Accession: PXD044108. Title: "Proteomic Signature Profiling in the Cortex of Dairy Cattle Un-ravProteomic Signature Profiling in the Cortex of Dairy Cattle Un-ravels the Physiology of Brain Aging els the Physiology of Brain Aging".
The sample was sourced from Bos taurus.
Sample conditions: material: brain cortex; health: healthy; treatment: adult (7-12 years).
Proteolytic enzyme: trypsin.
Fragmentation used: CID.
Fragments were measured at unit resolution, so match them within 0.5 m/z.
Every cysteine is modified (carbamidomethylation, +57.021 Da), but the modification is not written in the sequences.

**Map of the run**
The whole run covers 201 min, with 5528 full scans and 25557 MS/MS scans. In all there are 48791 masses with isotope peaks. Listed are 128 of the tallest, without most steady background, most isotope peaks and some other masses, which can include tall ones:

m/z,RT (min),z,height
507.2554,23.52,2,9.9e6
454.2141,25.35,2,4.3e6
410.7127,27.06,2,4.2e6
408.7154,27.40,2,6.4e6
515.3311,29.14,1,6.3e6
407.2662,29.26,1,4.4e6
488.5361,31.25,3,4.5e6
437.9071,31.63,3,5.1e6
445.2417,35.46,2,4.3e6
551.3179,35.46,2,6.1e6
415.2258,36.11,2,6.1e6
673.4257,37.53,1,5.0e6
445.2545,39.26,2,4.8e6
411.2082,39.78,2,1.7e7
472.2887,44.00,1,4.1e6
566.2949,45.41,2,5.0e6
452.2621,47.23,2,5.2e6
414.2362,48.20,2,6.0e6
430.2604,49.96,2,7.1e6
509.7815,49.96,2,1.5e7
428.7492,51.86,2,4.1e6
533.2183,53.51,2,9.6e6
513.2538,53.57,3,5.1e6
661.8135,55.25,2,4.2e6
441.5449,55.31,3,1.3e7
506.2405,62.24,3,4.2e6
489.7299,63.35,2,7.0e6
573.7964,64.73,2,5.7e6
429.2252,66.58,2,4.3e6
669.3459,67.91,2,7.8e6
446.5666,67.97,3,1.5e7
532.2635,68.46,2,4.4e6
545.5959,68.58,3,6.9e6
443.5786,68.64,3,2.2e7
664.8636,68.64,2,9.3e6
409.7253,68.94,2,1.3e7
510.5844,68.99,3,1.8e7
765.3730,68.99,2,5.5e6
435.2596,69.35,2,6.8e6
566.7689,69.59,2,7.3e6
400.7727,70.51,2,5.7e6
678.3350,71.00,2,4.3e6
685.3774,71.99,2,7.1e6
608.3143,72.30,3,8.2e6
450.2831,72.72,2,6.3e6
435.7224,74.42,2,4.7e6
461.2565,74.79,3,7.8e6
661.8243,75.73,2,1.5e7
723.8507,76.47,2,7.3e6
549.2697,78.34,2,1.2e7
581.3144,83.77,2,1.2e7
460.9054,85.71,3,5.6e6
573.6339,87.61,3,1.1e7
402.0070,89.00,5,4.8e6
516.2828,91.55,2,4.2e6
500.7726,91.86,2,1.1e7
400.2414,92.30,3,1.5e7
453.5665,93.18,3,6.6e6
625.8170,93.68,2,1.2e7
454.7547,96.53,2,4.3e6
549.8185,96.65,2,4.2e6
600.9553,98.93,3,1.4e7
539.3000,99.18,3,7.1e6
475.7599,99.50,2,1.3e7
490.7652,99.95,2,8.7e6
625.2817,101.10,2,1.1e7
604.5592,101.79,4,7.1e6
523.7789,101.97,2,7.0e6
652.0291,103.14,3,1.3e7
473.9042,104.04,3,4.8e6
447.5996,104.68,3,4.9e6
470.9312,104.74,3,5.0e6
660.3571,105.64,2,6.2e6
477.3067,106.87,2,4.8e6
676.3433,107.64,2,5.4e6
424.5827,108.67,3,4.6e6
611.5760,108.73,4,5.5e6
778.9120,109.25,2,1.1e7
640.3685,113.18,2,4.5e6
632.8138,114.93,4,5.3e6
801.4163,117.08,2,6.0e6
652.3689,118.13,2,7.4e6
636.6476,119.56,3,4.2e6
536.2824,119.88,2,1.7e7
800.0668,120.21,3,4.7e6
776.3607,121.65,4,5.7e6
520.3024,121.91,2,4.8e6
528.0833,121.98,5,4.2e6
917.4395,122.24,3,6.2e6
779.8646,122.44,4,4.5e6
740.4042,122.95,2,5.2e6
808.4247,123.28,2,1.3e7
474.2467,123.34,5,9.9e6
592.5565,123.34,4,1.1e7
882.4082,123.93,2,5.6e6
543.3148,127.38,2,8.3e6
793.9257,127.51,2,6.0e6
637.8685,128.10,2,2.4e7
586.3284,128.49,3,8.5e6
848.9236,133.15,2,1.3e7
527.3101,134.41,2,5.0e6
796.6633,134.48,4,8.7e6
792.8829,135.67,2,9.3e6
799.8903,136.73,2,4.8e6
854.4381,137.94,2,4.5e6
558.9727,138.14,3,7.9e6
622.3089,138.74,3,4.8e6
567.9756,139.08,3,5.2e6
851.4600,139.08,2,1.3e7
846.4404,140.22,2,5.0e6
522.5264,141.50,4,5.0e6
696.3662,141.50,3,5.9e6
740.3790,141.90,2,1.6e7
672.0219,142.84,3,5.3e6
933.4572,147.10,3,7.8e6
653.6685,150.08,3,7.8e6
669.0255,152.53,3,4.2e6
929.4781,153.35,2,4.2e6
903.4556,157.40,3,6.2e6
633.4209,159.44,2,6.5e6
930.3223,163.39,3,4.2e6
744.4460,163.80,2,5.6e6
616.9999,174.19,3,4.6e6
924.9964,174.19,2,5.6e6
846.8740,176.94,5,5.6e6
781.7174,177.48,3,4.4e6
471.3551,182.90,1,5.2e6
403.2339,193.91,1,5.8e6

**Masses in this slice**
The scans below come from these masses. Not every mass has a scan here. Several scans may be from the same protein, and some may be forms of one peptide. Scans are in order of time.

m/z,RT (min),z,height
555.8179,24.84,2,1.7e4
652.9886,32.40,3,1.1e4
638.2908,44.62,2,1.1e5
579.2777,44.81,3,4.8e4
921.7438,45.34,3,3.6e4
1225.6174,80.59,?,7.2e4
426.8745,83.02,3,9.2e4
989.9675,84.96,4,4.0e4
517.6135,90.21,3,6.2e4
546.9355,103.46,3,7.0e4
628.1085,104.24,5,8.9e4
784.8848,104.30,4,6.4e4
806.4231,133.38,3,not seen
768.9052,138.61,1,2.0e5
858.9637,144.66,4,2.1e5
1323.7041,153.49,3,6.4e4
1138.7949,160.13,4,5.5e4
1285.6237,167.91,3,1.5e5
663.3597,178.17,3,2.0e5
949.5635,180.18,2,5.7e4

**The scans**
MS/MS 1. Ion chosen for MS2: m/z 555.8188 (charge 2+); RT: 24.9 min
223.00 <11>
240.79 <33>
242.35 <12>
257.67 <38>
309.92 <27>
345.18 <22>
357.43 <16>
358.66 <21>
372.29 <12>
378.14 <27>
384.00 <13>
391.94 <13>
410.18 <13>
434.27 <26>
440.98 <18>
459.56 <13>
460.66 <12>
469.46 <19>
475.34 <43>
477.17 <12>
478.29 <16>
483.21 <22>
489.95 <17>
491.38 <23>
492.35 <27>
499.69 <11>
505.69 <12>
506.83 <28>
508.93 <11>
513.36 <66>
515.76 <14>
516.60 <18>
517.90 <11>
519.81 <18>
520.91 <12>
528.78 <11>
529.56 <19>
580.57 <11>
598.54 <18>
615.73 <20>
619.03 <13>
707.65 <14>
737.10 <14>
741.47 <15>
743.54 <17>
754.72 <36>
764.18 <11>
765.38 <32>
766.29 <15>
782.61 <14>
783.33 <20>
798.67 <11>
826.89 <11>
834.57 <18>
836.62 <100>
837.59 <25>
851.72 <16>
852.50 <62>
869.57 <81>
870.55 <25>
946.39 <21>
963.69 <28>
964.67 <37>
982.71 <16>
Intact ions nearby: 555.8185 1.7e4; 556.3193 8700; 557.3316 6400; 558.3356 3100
Annotation:
* 598.54 = y5
* 754.72 = y6
* 869.57 = y7
* 242.35 = b2
* 357.43 = b3
* 513.36 = b4
* 836.62 = b7
* 964.67 = b8
* 852.50 = y7-NH3
* 837.59 = b7 iso1
* 870.55 = y7 iso1
Candidates:
1) LKDRPPEQK | 99%
Source protein: Microtubule associated protein 1A (MAP1A, A0A3Q1M9Z4)

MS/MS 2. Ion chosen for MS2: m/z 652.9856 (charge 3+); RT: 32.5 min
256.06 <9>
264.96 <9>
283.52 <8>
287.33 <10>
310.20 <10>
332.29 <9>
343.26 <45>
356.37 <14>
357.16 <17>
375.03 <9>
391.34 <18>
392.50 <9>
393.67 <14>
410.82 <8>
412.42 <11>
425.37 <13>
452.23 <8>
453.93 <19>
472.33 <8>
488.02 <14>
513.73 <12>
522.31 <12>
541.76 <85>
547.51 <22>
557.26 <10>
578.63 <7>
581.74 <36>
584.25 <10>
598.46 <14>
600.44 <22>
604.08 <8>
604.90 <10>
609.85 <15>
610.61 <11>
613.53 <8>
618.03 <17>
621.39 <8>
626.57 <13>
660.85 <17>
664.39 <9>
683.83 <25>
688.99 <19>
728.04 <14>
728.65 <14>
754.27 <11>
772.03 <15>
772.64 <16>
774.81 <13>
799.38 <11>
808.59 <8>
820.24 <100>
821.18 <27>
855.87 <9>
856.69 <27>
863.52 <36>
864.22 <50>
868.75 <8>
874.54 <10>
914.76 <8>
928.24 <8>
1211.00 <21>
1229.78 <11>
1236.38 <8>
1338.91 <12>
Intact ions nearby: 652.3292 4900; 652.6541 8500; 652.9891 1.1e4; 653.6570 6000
Annotation:
* 343.26 = y3
* 472.33 = y4
* 600.44 = y5
* 541.76 = y10²⁺
* 728.04 = y13²⁺
* 820.24 = y15²⁺
* 863.52 = y16²⁺
* 609.85 = y17³⁺
* 874.54 = b8
* 855.87 = b16²⁺
Candidates:
1) ETSPSSREPAGEQKEPAR at M+1 | 85%
2) anything else | 15%
Source protein: Microtubule associated protein 1A (MAP1A, A0A3Q1M9Z4)

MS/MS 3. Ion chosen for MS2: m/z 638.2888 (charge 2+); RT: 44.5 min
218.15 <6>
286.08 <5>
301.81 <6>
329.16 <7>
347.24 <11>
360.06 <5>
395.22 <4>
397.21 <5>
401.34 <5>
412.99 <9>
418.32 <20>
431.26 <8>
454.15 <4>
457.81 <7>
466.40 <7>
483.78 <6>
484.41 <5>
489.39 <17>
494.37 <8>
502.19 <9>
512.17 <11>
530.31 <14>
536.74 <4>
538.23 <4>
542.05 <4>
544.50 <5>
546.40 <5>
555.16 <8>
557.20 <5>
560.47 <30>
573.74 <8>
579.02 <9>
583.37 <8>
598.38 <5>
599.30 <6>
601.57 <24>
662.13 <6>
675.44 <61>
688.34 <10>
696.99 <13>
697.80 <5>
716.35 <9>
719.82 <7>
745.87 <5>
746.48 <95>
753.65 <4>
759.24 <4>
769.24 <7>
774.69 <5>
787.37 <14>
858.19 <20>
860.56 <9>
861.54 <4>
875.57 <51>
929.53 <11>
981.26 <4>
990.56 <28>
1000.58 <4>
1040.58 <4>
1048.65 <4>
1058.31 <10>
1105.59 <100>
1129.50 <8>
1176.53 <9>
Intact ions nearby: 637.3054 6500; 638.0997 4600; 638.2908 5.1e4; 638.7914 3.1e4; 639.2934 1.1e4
Annotation:
* 218.15 = y2
* 347.24 = y3
* 418.32 = y4
* 489.39 = y5
* 560.47 = y6
* 675.44 = y7
* 746.48 = y8
* 875.57 = y9
* 990.56 = y10
* 1105.59 = y11
* 1176.53 = y12
* 530.31 = b5
* 716.35 = b7
* 787.37 = b8
* 929.53 = b10
* 1129.50 = b12
* 512.17 = b5-H2O
* 583.37 = b6-H2O
* 1040.58 = b11-H2O
* 688.34 = a7
Candidates:
1) VADDEADAAAEAK | 99%
Source protein: SLC3A2 protein (SLC3A2, Q08DL0)

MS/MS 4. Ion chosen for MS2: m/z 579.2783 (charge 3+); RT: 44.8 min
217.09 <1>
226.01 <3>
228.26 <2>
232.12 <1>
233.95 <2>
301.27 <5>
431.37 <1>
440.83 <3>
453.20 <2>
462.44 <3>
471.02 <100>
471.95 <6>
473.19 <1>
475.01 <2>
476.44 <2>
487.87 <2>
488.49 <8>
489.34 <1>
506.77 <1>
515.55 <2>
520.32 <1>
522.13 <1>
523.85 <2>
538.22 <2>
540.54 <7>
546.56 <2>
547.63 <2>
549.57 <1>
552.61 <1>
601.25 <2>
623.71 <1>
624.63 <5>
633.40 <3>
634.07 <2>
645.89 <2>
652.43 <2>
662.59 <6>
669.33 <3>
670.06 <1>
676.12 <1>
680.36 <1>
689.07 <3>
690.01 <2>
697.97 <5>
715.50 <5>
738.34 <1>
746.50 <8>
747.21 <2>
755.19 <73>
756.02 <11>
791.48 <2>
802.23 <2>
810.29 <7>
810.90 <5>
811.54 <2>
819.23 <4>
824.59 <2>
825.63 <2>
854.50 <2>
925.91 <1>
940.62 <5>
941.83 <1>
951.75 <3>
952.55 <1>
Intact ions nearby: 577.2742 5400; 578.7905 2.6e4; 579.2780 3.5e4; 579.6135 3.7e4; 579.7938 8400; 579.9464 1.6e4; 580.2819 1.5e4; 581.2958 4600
Annotation:
* 462.44 = y4
* 662.59 = y6
* 951.75 = y8
* 633.40 = y11²⁺
* 697.97 = y12²⁺
* 755.19 = y13²⁺
* 819.23 = y14²⁺
* 228.26 = b2
* 952.55 = y8 iso1
Candidates:
1) VQNEEGKCEVTEVSK | 99%
Source protein: Activator of 90 kDa heat shock protein ATPase homolog 1 (AHSA1, Q3T0G3)

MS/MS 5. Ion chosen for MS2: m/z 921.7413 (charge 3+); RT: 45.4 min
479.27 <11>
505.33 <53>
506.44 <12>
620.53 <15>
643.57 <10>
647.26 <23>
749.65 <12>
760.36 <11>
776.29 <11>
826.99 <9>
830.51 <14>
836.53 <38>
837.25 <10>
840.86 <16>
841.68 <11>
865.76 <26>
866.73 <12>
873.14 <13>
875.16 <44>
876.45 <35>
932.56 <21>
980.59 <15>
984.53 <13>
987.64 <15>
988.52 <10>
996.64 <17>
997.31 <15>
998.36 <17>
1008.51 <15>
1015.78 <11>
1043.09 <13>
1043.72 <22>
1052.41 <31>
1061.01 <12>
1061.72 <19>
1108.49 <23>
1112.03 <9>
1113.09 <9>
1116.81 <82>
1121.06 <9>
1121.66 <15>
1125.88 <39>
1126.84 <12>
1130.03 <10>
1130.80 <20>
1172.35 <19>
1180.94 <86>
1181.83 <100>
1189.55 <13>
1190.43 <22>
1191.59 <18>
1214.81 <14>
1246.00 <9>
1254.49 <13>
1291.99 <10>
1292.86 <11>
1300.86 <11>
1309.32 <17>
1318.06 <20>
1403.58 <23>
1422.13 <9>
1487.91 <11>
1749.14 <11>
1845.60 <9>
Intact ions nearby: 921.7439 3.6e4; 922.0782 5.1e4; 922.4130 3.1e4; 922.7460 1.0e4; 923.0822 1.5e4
Annotation:
* 505.33 = y4
* 620.53 = y5
* 876.45 = y7
* 647.26 = y11²⁺
* 776.29 = y13²⁺
* 875.16 = y15²⁺
* 996.64 = y17²⁺
* 1061.01 = y18²⁺
* 1125.88 = y19²⁺
* 1189.55 = y20²⁺
* 836.53 = y21³⁺
* 1318.06 = y22²⁺
* 1008.51 = b17²⁺
* 1130.03 = b19²⁺
* 1180.94 = b20²⁺
* 1309.32 = b22²⁺
* 998.36 = b8-NH3
* 1121.06 = b19-H2O²⁺
* 506.44 = y4 iso1
Candidates:
1) [Acetyl]-SQKQEEENPTEETGEEKQDTQEK | 99%
Source protein: Alpha-endosulfine (ENSA, A0AAA9TD15)

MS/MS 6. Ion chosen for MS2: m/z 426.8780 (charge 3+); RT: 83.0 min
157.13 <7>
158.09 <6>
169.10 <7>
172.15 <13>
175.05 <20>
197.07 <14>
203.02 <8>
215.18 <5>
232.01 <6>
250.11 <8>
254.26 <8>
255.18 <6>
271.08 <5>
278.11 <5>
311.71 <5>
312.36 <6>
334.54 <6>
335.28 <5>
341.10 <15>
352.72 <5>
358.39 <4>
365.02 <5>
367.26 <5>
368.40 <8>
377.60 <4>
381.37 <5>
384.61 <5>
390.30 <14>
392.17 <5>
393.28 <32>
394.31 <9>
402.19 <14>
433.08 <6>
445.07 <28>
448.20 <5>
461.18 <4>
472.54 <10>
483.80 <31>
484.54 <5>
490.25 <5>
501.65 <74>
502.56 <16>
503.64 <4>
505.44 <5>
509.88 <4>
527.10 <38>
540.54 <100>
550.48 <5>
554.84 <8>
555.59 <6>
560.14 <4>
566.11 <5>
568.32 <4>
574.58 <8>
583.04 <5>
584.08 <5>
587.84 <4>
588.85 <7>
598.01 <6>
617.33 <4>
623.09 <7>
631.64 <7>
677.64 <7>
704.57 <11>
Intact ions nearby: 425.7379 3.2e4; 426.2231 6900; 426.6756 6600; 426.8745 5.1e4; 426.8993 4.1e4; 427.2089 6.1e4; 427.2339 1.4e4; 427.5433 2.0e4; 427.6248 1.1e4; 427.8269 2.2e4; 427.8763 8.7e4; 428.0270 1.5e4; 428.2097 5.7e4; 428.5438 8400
Annotation:
* 175.05 = y1
* 540.54 = y9²⁺ or b5
Candidates:
1) TPLDLACEFGR | 90%
Source protein: Caskin-1 (CASKIN1, F1MB71)

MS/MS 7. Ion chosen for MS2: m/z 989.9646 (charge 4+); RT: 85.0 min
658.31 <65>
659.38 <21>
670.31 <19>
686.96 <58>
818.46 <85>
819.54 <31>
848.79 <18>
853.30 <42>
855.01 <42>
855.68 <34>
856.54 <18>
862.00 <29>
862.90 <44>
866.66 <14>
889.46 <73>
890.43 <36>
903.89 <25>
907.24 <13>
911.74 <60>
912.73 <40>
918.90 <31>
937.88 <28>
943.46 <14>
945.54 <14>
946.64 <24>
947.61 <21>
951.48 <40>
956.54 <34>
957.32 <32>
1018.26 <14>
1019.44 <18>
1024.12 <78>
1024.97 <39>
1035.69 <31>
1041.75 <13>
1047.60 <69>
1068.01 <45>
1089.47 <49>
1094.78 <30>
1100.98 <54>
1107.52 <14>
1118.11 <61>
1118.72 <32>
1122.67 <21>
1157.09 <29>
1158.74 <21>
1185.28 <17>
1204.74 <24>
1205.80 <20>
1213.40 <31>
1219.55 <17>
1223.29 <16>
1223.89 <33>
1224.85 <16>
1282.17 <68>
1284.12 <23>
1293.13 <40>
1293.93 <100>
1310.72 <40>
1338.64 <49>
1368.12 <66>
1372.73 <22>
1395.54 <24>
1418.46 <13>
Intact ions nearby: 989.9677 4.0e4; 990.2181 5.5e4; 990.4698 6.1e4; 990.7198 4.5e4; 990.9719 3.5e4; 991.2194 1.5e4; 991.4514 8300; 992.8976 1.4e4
Annotation:
* 658.31 = y5
* 818.46 = y6
* 889.46 = y7
* 1089.47 = y9
* 1372.73 = y12
* 686.96 = y12²⁺
* 1118.11 = y21²⁺
* 855.01 = y24³⁺
* 1368.12 = y26²⁺
* 1418.46 = y27²⁺
* 1122.67 = b13
* 1338.64 = b15
* 1395.54 = b16
* 862.00 = b19²⁺
* 1293.13 = b28²⁺
* 1185.28 = b26-H2O²⁺
* 1284.12 = b28-H2O²⁺
* 903.89 = b20-NH3²⁺ or b20-H2O²⁺
* 659.38 = y5 iso1
* 819.54 = y6 iso1
* 890.43 = y7 iso1
Candidates:
1) KPSPSQGPSGAGATN[Deamidated]GPTETSPKPPGPTPADAEACPAWER | 60%
2) anything else | 40%
Source protein: Microtubule associated protein 1A (MAP1A, A0A3Q1M9Z4), if the peptide is right

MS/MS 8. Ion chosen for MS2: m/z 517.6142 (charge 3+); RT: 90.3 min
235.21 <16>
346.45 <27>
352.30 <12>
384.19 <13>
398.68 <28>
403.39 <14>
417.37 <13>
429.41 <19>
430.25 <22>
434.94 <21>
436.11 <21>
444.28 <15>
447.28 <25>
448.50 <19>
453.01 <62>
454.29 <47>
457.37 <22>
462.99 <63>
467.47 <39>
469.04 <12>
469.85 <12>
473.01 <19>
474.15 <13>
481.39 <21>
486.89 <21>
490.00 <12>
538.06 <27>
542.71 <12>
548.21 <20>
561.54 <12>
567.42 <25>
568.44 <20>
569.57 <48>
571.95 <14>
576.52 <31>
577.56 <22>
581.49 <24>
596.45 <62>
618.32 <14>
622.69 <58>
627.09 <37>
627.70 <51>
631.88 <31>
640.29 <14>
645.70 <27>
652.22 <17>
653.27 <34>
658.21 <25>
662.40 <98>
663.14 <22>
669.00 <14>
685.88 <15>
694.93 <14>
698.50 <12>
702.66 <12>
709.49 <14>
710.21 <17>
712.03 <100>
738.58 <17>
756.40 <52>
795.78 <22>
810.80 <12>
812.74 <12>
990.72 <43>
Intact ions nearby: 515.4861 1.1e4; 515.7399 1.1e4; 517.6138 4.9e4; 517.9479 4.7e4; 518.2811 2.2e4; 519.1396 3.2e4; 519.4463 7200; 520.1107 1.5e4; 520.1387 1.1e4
Annotation:
* 457.37 = y5
* 756.40 = y8
* 447.28 = y9²⁺
* 990.72 = y10
* 569.57 = y11²⁺
* 662.40 = y12²⁺
* 712.03 = y13²⁺
* 561.54 = b4
* 462.99 = b7²⁺
* 548.21 = b9²⁺
* 576.52 = b10²⁺
* 653.27 = b12²⁺
Candidates:
1) KVWFPHELGGPGAR | 99%
Source protein: Microtubule associated protein 1A (MAP1A, A0A3Q1M9Z4)

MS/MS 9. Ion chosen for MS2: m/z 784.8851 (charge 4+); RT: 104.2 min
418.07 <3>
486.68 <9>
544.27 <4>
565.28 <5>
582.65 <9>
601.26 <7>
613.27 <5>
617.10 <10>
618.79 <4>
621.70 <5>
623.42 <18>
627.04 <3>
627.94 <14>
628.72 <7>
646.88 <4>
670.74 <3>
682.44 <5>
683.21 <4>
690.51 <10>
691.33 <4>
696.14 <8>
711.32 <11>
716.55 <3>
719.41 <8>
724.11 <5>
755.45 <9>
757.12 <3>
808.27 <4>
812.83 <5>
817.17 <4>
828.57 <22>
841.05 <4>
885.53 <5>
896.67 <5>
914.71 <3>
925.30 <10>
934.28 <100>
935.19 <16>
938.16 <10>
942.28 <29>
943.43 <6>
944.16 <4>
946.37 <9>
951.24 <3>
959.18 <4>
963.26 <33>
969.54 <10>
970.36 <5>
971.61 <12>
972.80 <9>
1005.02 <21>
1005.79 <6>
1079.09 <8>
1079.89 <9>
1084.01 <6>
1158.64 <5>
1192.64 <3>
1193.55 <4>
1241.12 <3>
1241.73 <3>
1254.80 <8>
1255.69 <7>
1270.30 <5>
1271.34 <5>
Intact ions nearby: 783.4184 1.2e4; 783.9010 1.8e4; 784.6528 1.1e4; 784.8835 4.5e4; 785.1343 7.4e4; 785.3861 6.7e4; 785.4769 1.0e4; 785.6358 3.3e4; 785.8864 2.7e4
Annotation:
* 690.51 = y6
* 971.61 = y9
* 486.68 = y9²⁺
* 1254.80 = y12
* 627.94 = y12²⁺
* 885.53 = y17²⁺
* 934.28 = y18²⁺
* 623.42 = y18³⁺
* 969.54 = y19²⁺
* 1005.02 = y20²⁺
* 1192.64 = y23²⁺
* 963.26 = y28³⁺
* 817.17 = b16²⁺
* 942.28 = b18²⁺
* 755.45 = b22³⁺
* 925.30 = y18-H2O²⁺
* 691.33 = y6 iso1
* 972.80 = y9 iso1
* 1255.69 = y12 iso1
Candidates:
1) LHGQYGPPMFAAPGHALHPGEPALGEAEER | 99%
Source protein: Microtubule associated protein 1A (MAP1A, A0A3Q1M9Z4)

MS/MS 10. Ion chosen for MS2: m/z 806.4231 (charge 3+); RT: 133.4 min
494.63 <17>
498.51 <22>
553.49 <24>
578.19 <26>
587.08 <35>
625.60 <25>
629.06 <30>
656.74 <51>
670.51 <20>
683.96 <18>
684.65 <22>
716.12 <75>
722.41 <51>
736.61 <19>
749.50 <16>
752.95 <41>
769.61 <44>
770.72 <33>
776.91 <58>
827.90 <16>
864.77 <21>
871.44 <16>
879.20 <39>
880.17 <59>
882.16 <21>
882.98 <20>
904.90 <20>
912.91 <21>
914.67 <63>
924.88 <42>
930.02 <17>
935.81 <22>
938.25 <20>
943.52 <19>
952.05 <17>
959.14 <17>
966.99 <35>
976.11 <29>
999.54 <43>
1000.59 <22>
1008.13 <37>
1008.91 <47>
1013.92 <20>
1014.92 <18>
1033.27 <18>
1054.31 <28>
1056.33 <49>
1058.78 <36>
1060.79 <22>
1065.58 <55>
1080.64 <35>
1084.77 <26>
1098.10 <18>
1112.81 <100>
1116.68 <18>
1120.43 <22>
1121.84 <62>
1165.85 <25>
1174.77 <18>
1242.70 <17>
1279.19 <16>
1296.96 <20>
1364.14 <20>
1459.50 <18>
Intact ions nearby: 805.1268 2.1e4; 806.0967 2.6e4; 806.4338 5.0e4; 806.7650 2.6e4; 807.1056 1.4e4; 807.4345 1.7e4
Annotation:
* 1060.79 = y9
* 1008.13 = y18²⁺
* 1165.85 = y21²⁺
* 1084.77 = b10
* 1242.70 = b12
* 1008.91 = b19²⁺
* 1065.58 = b20²⁺
* 1121.84 = b21²⁺
* 670.51 = b13-H2O²⁺
* 871.44 = b17-H2O²⁺
Candidates:
1) SVSEDRLLIAGTDSSDLQQ[Deamidated]ILR | 40%
2) SVSEDRLLIAGTDSSDLQ[Deamidated]QILR | 40%
3) SVSEDR[Deamidated]LLIAGTDSSDLQQILR | 5%
These differ only in where the modification sits.
Source protein: SLC3A2 protein (SLC3A2, Q08DL0)

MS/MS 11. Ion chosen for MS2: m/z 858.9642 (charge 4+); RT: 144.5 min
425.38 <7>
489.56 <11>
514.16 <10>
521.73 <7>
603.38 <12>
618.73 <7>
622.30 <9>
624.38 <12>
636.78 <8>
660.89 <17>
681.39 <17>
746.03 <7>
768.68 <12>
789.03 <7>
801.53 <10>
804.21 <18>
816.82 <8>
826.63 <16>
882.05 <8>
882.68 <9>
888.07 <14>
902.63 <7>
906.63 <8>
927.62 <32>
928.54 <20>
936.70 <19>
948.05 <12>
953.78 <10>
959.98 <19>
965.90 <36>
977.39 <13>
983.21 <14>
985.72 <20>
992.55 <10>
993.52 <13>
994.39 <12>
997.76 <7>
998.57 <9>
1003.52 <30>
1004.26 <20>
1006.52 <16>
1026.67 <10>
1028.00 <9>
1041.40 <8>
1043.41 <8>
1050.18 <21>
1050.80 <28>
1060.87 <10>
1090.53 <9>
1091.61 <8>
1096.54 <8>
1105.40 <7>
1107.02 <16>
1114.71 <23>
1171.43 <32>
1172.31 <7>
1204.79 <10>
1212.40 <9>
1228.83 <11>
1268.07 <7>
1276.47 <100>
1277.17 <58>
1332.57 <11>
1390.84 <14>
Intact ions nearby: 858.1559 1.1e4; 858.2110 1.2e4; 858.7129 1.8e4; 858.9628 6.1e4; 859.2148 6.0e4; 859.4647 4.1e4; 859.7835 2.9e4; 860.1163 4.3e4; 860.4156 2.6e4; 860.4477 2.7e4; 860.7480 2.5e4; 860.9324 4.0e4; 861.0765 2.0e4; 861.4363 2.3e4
Annotation:
* 801.53 = y8
* 1026.67 = y10
* 768.68 = y14²⁺
* 804.21 = y15²⁺
* 993.52 = y18²⁺
* 1050.18 = y19²⁺
* 1114.71 = y20²⁺
* 1171.43 = y21²⁺
* 1276.47 = y23²⁺
* 1390.84 = y25²⁺
* 927.62 = y25³⁺
* 965.90 = y26³⁺
* 1003.52 = y27³⁺
* 1107.02 = y30³⁺
* 425.38 = b4
* 1204.79 = b11
* 1105.40 = y20-H2O²⁺
* 624.38 = a6 or y17³⁺
Candidates:
1) IPTLLNTQPLLELDYTATDRHPQALEAAQAK at M+1 | 80%
2) anything else | 20%
Source protein: Fatty acid synthase (FASN, Q71SP7), if the peptide is right

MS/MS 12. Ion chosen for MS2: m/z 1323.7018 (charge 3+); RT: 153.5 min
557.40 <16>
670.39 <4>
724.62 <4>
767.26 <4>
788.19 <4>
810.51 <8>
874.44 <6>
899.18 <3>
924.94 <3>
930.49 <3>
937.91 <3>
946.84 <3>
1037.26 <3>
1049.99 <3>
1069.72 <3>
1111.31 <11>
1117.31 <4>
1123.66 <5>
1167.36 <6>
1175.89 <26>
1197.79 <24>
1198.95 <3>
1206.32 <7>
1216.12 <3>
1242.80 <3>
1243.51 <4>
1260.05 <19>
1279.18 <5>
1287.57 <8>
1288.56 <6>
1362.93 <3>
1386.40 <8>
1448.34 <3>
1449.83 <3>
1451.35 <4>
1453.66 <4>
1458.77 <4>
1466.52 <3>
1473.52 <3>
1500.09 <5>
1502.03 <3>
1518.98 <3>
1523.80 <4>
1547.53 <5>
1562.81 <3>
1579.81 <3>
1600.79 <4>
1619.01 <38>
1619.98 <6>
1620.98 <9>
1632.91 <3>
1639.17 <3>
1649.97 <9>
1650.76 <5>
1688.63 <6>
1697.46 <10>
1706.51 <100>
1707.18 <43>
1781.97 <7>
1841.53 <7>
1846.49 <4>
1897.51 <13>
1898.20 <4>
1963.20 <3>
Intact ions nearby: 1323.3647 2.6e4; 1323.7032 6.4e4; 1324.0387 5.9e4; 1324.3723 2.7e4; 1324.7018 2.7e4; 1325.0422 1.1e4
Annotation:
* 557.40 = y5
* 670.39 = y6
* 1197.79 = y11
* 1619.01 = y16
* 1449.83 = b13
* 946.84 = b17²⁺
* 1111.31 = b20²⁺
* 1175.89 = b21²⁺
* 1260.05 = b23²⁺
* 1386.40 = b26²⁺
* 1649.97 = b31²⁺
* 1706.51 = b32²⁺
* 1897.51 = b36²⁺
* 724.62 = y7-NH3
* 1697.46 = b32-H2O²⁺
* 1198.95 = y11 iso1
* 1619.98 = y16 iso1
Candidates:
1) TIQLLPEQDKAIVLETVEAEEPAGPVPETEALPGDLR at M+1 | 90%
Source protein: Microtubule associated protein 1A (MAP1A, A0A3Q1M9Z4)

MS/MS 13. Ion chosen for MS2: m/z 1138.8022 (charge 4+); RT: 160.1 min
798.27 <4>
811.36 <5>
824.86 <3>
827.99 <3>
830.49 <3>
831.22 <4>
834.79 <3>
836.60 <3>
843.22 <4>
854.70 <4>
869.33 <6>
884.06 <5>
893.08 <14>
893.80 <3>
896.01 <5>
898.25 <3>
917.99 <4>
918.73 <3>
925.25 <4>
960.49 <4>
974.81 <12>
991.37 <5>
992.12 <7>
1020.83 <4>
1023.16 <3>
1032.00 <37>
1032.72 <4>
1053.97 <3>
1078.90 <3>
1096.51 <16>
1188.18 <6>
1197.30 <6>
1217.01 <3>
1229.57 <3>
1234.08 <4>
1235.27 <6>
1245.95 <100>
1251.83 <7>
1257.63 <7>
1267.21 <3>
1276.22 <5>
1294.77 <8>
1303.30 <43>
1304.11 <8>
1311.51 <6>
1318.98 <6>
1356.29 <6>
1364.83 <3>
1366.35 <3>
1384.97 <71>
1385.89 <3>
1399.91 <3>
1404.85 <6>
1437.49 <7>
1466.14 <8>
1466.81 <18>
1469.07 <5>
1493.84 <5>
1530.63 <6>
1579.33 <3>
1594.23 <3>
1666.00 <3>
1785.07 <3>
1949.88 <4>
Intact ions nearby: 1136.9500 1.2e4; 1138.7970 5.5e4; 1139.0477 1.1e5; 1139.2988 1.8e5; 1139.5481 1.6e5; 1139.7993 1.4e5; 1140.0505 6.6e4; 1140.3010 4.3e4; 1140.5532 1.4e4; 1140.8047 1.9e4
Annotation:
* 960.49 = y8
* 1096.51 = y19²⁺
* 1197.30 = y21²⁺
* 1303.30 = y23²⁺
* 1384.97 = y24²⁺
* 1466.14 = y25²⁺
* 991.37 = b9
* 1364.83 = b12
* 1493.84 = b13
* 1785.07 = b15
* 893.08 = b15²⁺
* 974.81 = b16²⁺
* 1032.00 = b17²⁺
* 1245.95 = y22²⁺ or b21²⁺
Candidates:
1) IEVEQALAHPYLEQYYDPSDEPVAEAPFKFDMELDDLPK | 90%
Source protein: Mitogen-activated protein kinase 1 (MAPK1, P46196)

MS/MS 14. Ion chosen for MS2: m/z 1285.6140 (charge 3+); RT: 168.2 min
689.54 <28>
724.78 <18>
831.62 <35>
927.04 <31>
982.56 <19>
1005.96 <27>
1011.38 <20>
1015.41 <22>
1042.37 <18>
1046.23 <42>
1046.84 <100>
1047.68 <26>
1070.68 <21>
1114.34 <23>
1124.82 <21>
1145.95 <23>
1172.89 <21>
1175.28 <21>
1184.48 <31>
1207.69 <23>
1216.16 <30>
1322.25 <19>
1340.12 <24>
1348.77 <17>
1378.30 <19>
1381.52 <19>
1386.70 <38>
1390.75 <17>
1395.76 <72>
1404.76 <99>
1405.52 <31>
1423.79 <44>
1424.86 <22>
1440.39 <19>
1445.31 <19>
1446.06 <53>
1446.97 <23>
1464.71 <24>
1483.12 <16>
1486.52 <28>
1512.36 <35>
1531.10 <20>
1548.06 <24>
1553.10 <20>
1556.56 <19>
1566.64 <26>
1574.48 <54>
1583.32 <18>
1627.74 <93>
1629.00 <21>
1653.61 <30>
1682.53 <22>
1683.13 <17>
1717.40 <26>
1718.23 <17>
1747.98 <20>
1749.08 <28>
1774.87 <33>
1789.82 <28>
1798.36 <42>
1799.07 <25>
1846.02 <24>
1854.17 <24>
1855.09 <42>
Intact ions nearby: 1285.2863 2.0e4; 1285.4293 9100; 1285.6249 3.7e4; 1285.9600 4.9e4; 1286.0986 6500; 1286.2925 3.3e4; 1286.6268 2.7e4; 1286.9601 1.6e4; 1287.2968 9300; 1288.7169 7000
Annotation:
* 689.54 = y7
* 831.62 = y9
* 1046.84 = y11
* 1423.79 = y14
* 1627.74 = y16
* 1774.87 = y17
* 1717.40 = y33²⁺
* 1348.77 = b25²⁺
* 1749.08 = b34²⁺
* 1798.36 = b35²⁺
* 1855.09 = b36²⁺
* 1207.69 = b23-H2O²⁺
* 1682.53 = b33-H2O²⁺
* 1846.02 = b36-H2O²⁺
* 1047.68 = y11 iso1
* 1424.86 = y14 iso1
Candidates:
1) GVHQPFDVSAFN[Deamidated]ASYSDSGLFGFYTISQAASAGDVIK | 45%
2) GVHQPFDVSAFNASYSDSGLFGFYTISQAASAGDVIK at M+1 | 20%
3) GVHQ[Deamidated]PFDVSAFNASYSDSGLFGFYTISQAASAGDVIK | 15%
4) anything else | 20%
Source protein: Cytochrome b-c1 complex subunit 2, mitochondrial (UQCRC2, P23004), if the peptide is right

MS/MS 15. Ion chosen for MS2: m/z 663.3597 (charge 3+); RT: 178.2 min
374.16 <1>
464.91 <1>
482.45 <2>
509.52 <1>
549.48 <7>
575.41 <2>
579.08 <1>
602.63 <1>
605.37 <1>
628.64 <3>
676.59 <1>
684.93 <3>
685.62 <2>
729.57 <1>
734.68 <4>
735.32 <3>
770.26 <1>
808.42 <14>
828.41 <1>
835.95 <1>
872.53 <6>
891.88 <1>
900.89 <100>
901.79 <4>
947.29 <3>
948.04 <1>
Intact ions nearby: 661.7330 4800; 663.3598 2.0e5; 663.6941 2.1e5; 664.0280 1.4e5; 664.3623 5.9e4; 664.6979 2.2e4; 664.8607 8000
Annotation:
* 628.64 = y10²⁺
* 684.93 = y11²⁺
* 734.68 = y12²⁺
* 808.42 = y13²⁺
* 900.89 = y16²⁺
Candidates:
1) GMGGAFVLVLYDEIKKFT | 90%
Source protein: ADP/ATP translocase 2 (SLC25A5, Q8SQH5)

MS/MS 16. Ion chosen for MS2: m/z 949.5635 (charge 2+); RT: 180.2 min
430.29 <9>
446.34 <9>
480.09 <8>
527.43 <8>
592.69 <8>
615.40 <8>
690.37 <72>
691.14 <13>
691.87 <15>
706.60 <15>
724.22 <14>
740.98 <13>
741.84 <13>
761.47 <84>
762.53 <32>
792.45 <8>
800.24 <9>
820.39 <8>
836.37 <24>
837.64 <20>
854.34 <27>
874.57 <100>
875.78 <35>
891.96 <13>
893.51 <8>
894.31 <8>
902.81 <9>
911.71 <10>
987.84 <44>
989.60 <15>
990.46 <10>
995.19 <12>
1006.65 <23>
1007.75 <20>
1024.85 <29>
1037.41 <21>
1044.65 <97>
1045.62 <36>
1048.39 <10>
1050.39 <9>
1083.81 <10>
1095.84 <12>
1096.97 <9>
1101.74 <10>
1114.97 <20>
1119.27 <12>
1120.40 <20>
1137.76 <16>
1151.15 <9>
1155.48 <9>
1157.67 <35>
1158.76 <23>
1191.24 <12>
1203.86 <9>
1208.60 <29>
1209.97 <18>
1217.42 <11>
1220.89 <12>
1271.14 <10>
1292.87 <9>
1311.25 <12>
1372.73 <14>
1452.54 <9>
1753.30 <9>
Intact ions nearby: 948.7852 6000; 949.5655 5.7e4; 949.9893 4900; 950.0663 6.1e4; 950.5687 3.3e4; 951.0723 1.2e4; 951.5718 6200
Annotation:
* 446.34 = y3
* 690.37 = y5
* 761.47 = y6
* 874.57 = y7
* 987.84 = y8
* 1044.65 = y9
* 1157.67 = y10
* 527.43 = b5
* 854.34 = b8
* 911.71 = b9
* 1137.76 = b11
* 1208.60 = b12
* 724.22 = b7-NH3
* 836.37 = b8-H2O
* 837.64 = b8-NH3
* 1006.65 = b10-H2O
* 893.51 = b9-H2O or y16²⁺
* 762.53 = y6 iso1
* 1045.62 = y9 iso1
* 1158.76 = y10 iso1
Candidates:
1) IGLNETLLGIIAPFWLK | 99%
Source protein: Enoyl-CoA delta isomerase 1, mitochondrial (ECI1, F1MTT7)

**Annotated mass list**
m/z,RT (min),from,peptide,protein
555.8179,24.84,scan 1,LKDRPPEQK,MAP1A
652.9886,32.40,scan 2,ETSPSSREPAGEQKEPAR at M+1,MAP1A
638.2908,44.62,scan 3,VADDEADAAAEAK,SLC3A2
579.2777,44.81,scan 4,VQNEEGKCEVTEVSK,AHSA1
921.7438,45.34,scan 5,[Acetyl]-SQKQEEENPTEETGEEKQDTQEK,ENSA
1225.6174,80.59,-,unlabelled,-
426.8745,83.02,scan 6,TPLDLACEFGR,CASKIN1
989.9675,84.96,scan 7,KPSPSQGPSGAGATN[Deamidated]GPTETSPKPPGPTPADAEACPAWER (uncertain),"MAP1A, if the peptide is right"
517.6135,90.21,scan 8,KVWFPHELGGPGAR,MAP1A
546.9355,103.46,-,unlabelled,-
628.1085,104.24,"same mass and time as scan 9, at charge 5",LHGQYGPPMFAAPGHALHPGEPALGEAEER,MAP1A
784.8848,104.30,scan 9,LHGQYGPPMFAAPGHALHPGEPALGEAEER,MAP1A
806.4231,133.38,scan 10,SVSEDRLLIAGTDSSDLQQ[Deamidated]ILR (site uncertain),SLC3A2
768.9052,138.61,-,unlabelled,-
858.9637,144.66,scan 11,IPTLLNTQPLLELDYTATDRHPQALEAAQAK at M+1 (uncertain),"FASN, if the peptide is right"
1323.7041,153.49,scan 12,TIQLLPEQDKAIVLETVEAEEPAGPVPETEALPGDLR at M+1,MAP1A
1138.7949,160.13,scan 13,IEVEQALAHPYLEQYYDPSDEPVAEAPFKFDMELDDLPK,MAPK1
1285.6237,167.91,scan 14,GVHQPFDVSAFN[Deamidated]ASYSDSGLFGFYTISQAASAGDVIK (only a guess),"UQCRC2, if the peptide is right"
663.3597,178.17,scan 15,GMGGAFVLVLYDEIKKFT,SLC25A5
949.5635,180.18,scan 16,IGLNETLLGIIAPFWLK,ECI1

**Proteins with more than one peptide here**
- Scans 1, 2, 8, 9 and 12: 5 peptides of Microtubule associated protein 1A (MAP1A, A0A3Q1M9Z4). These scans cover residues 1185-1214, 1318-1354, 1581-1589, 1975-1992 and 2028-2041 of its 3122 residues. Scan 7 may belong here too.
- Scans 3 and 10: 2 peptides of SLC3A2 protein (SLC3A2, Q08DL0). These scans cover residues 89-101 and 311-332 of its 572 residues.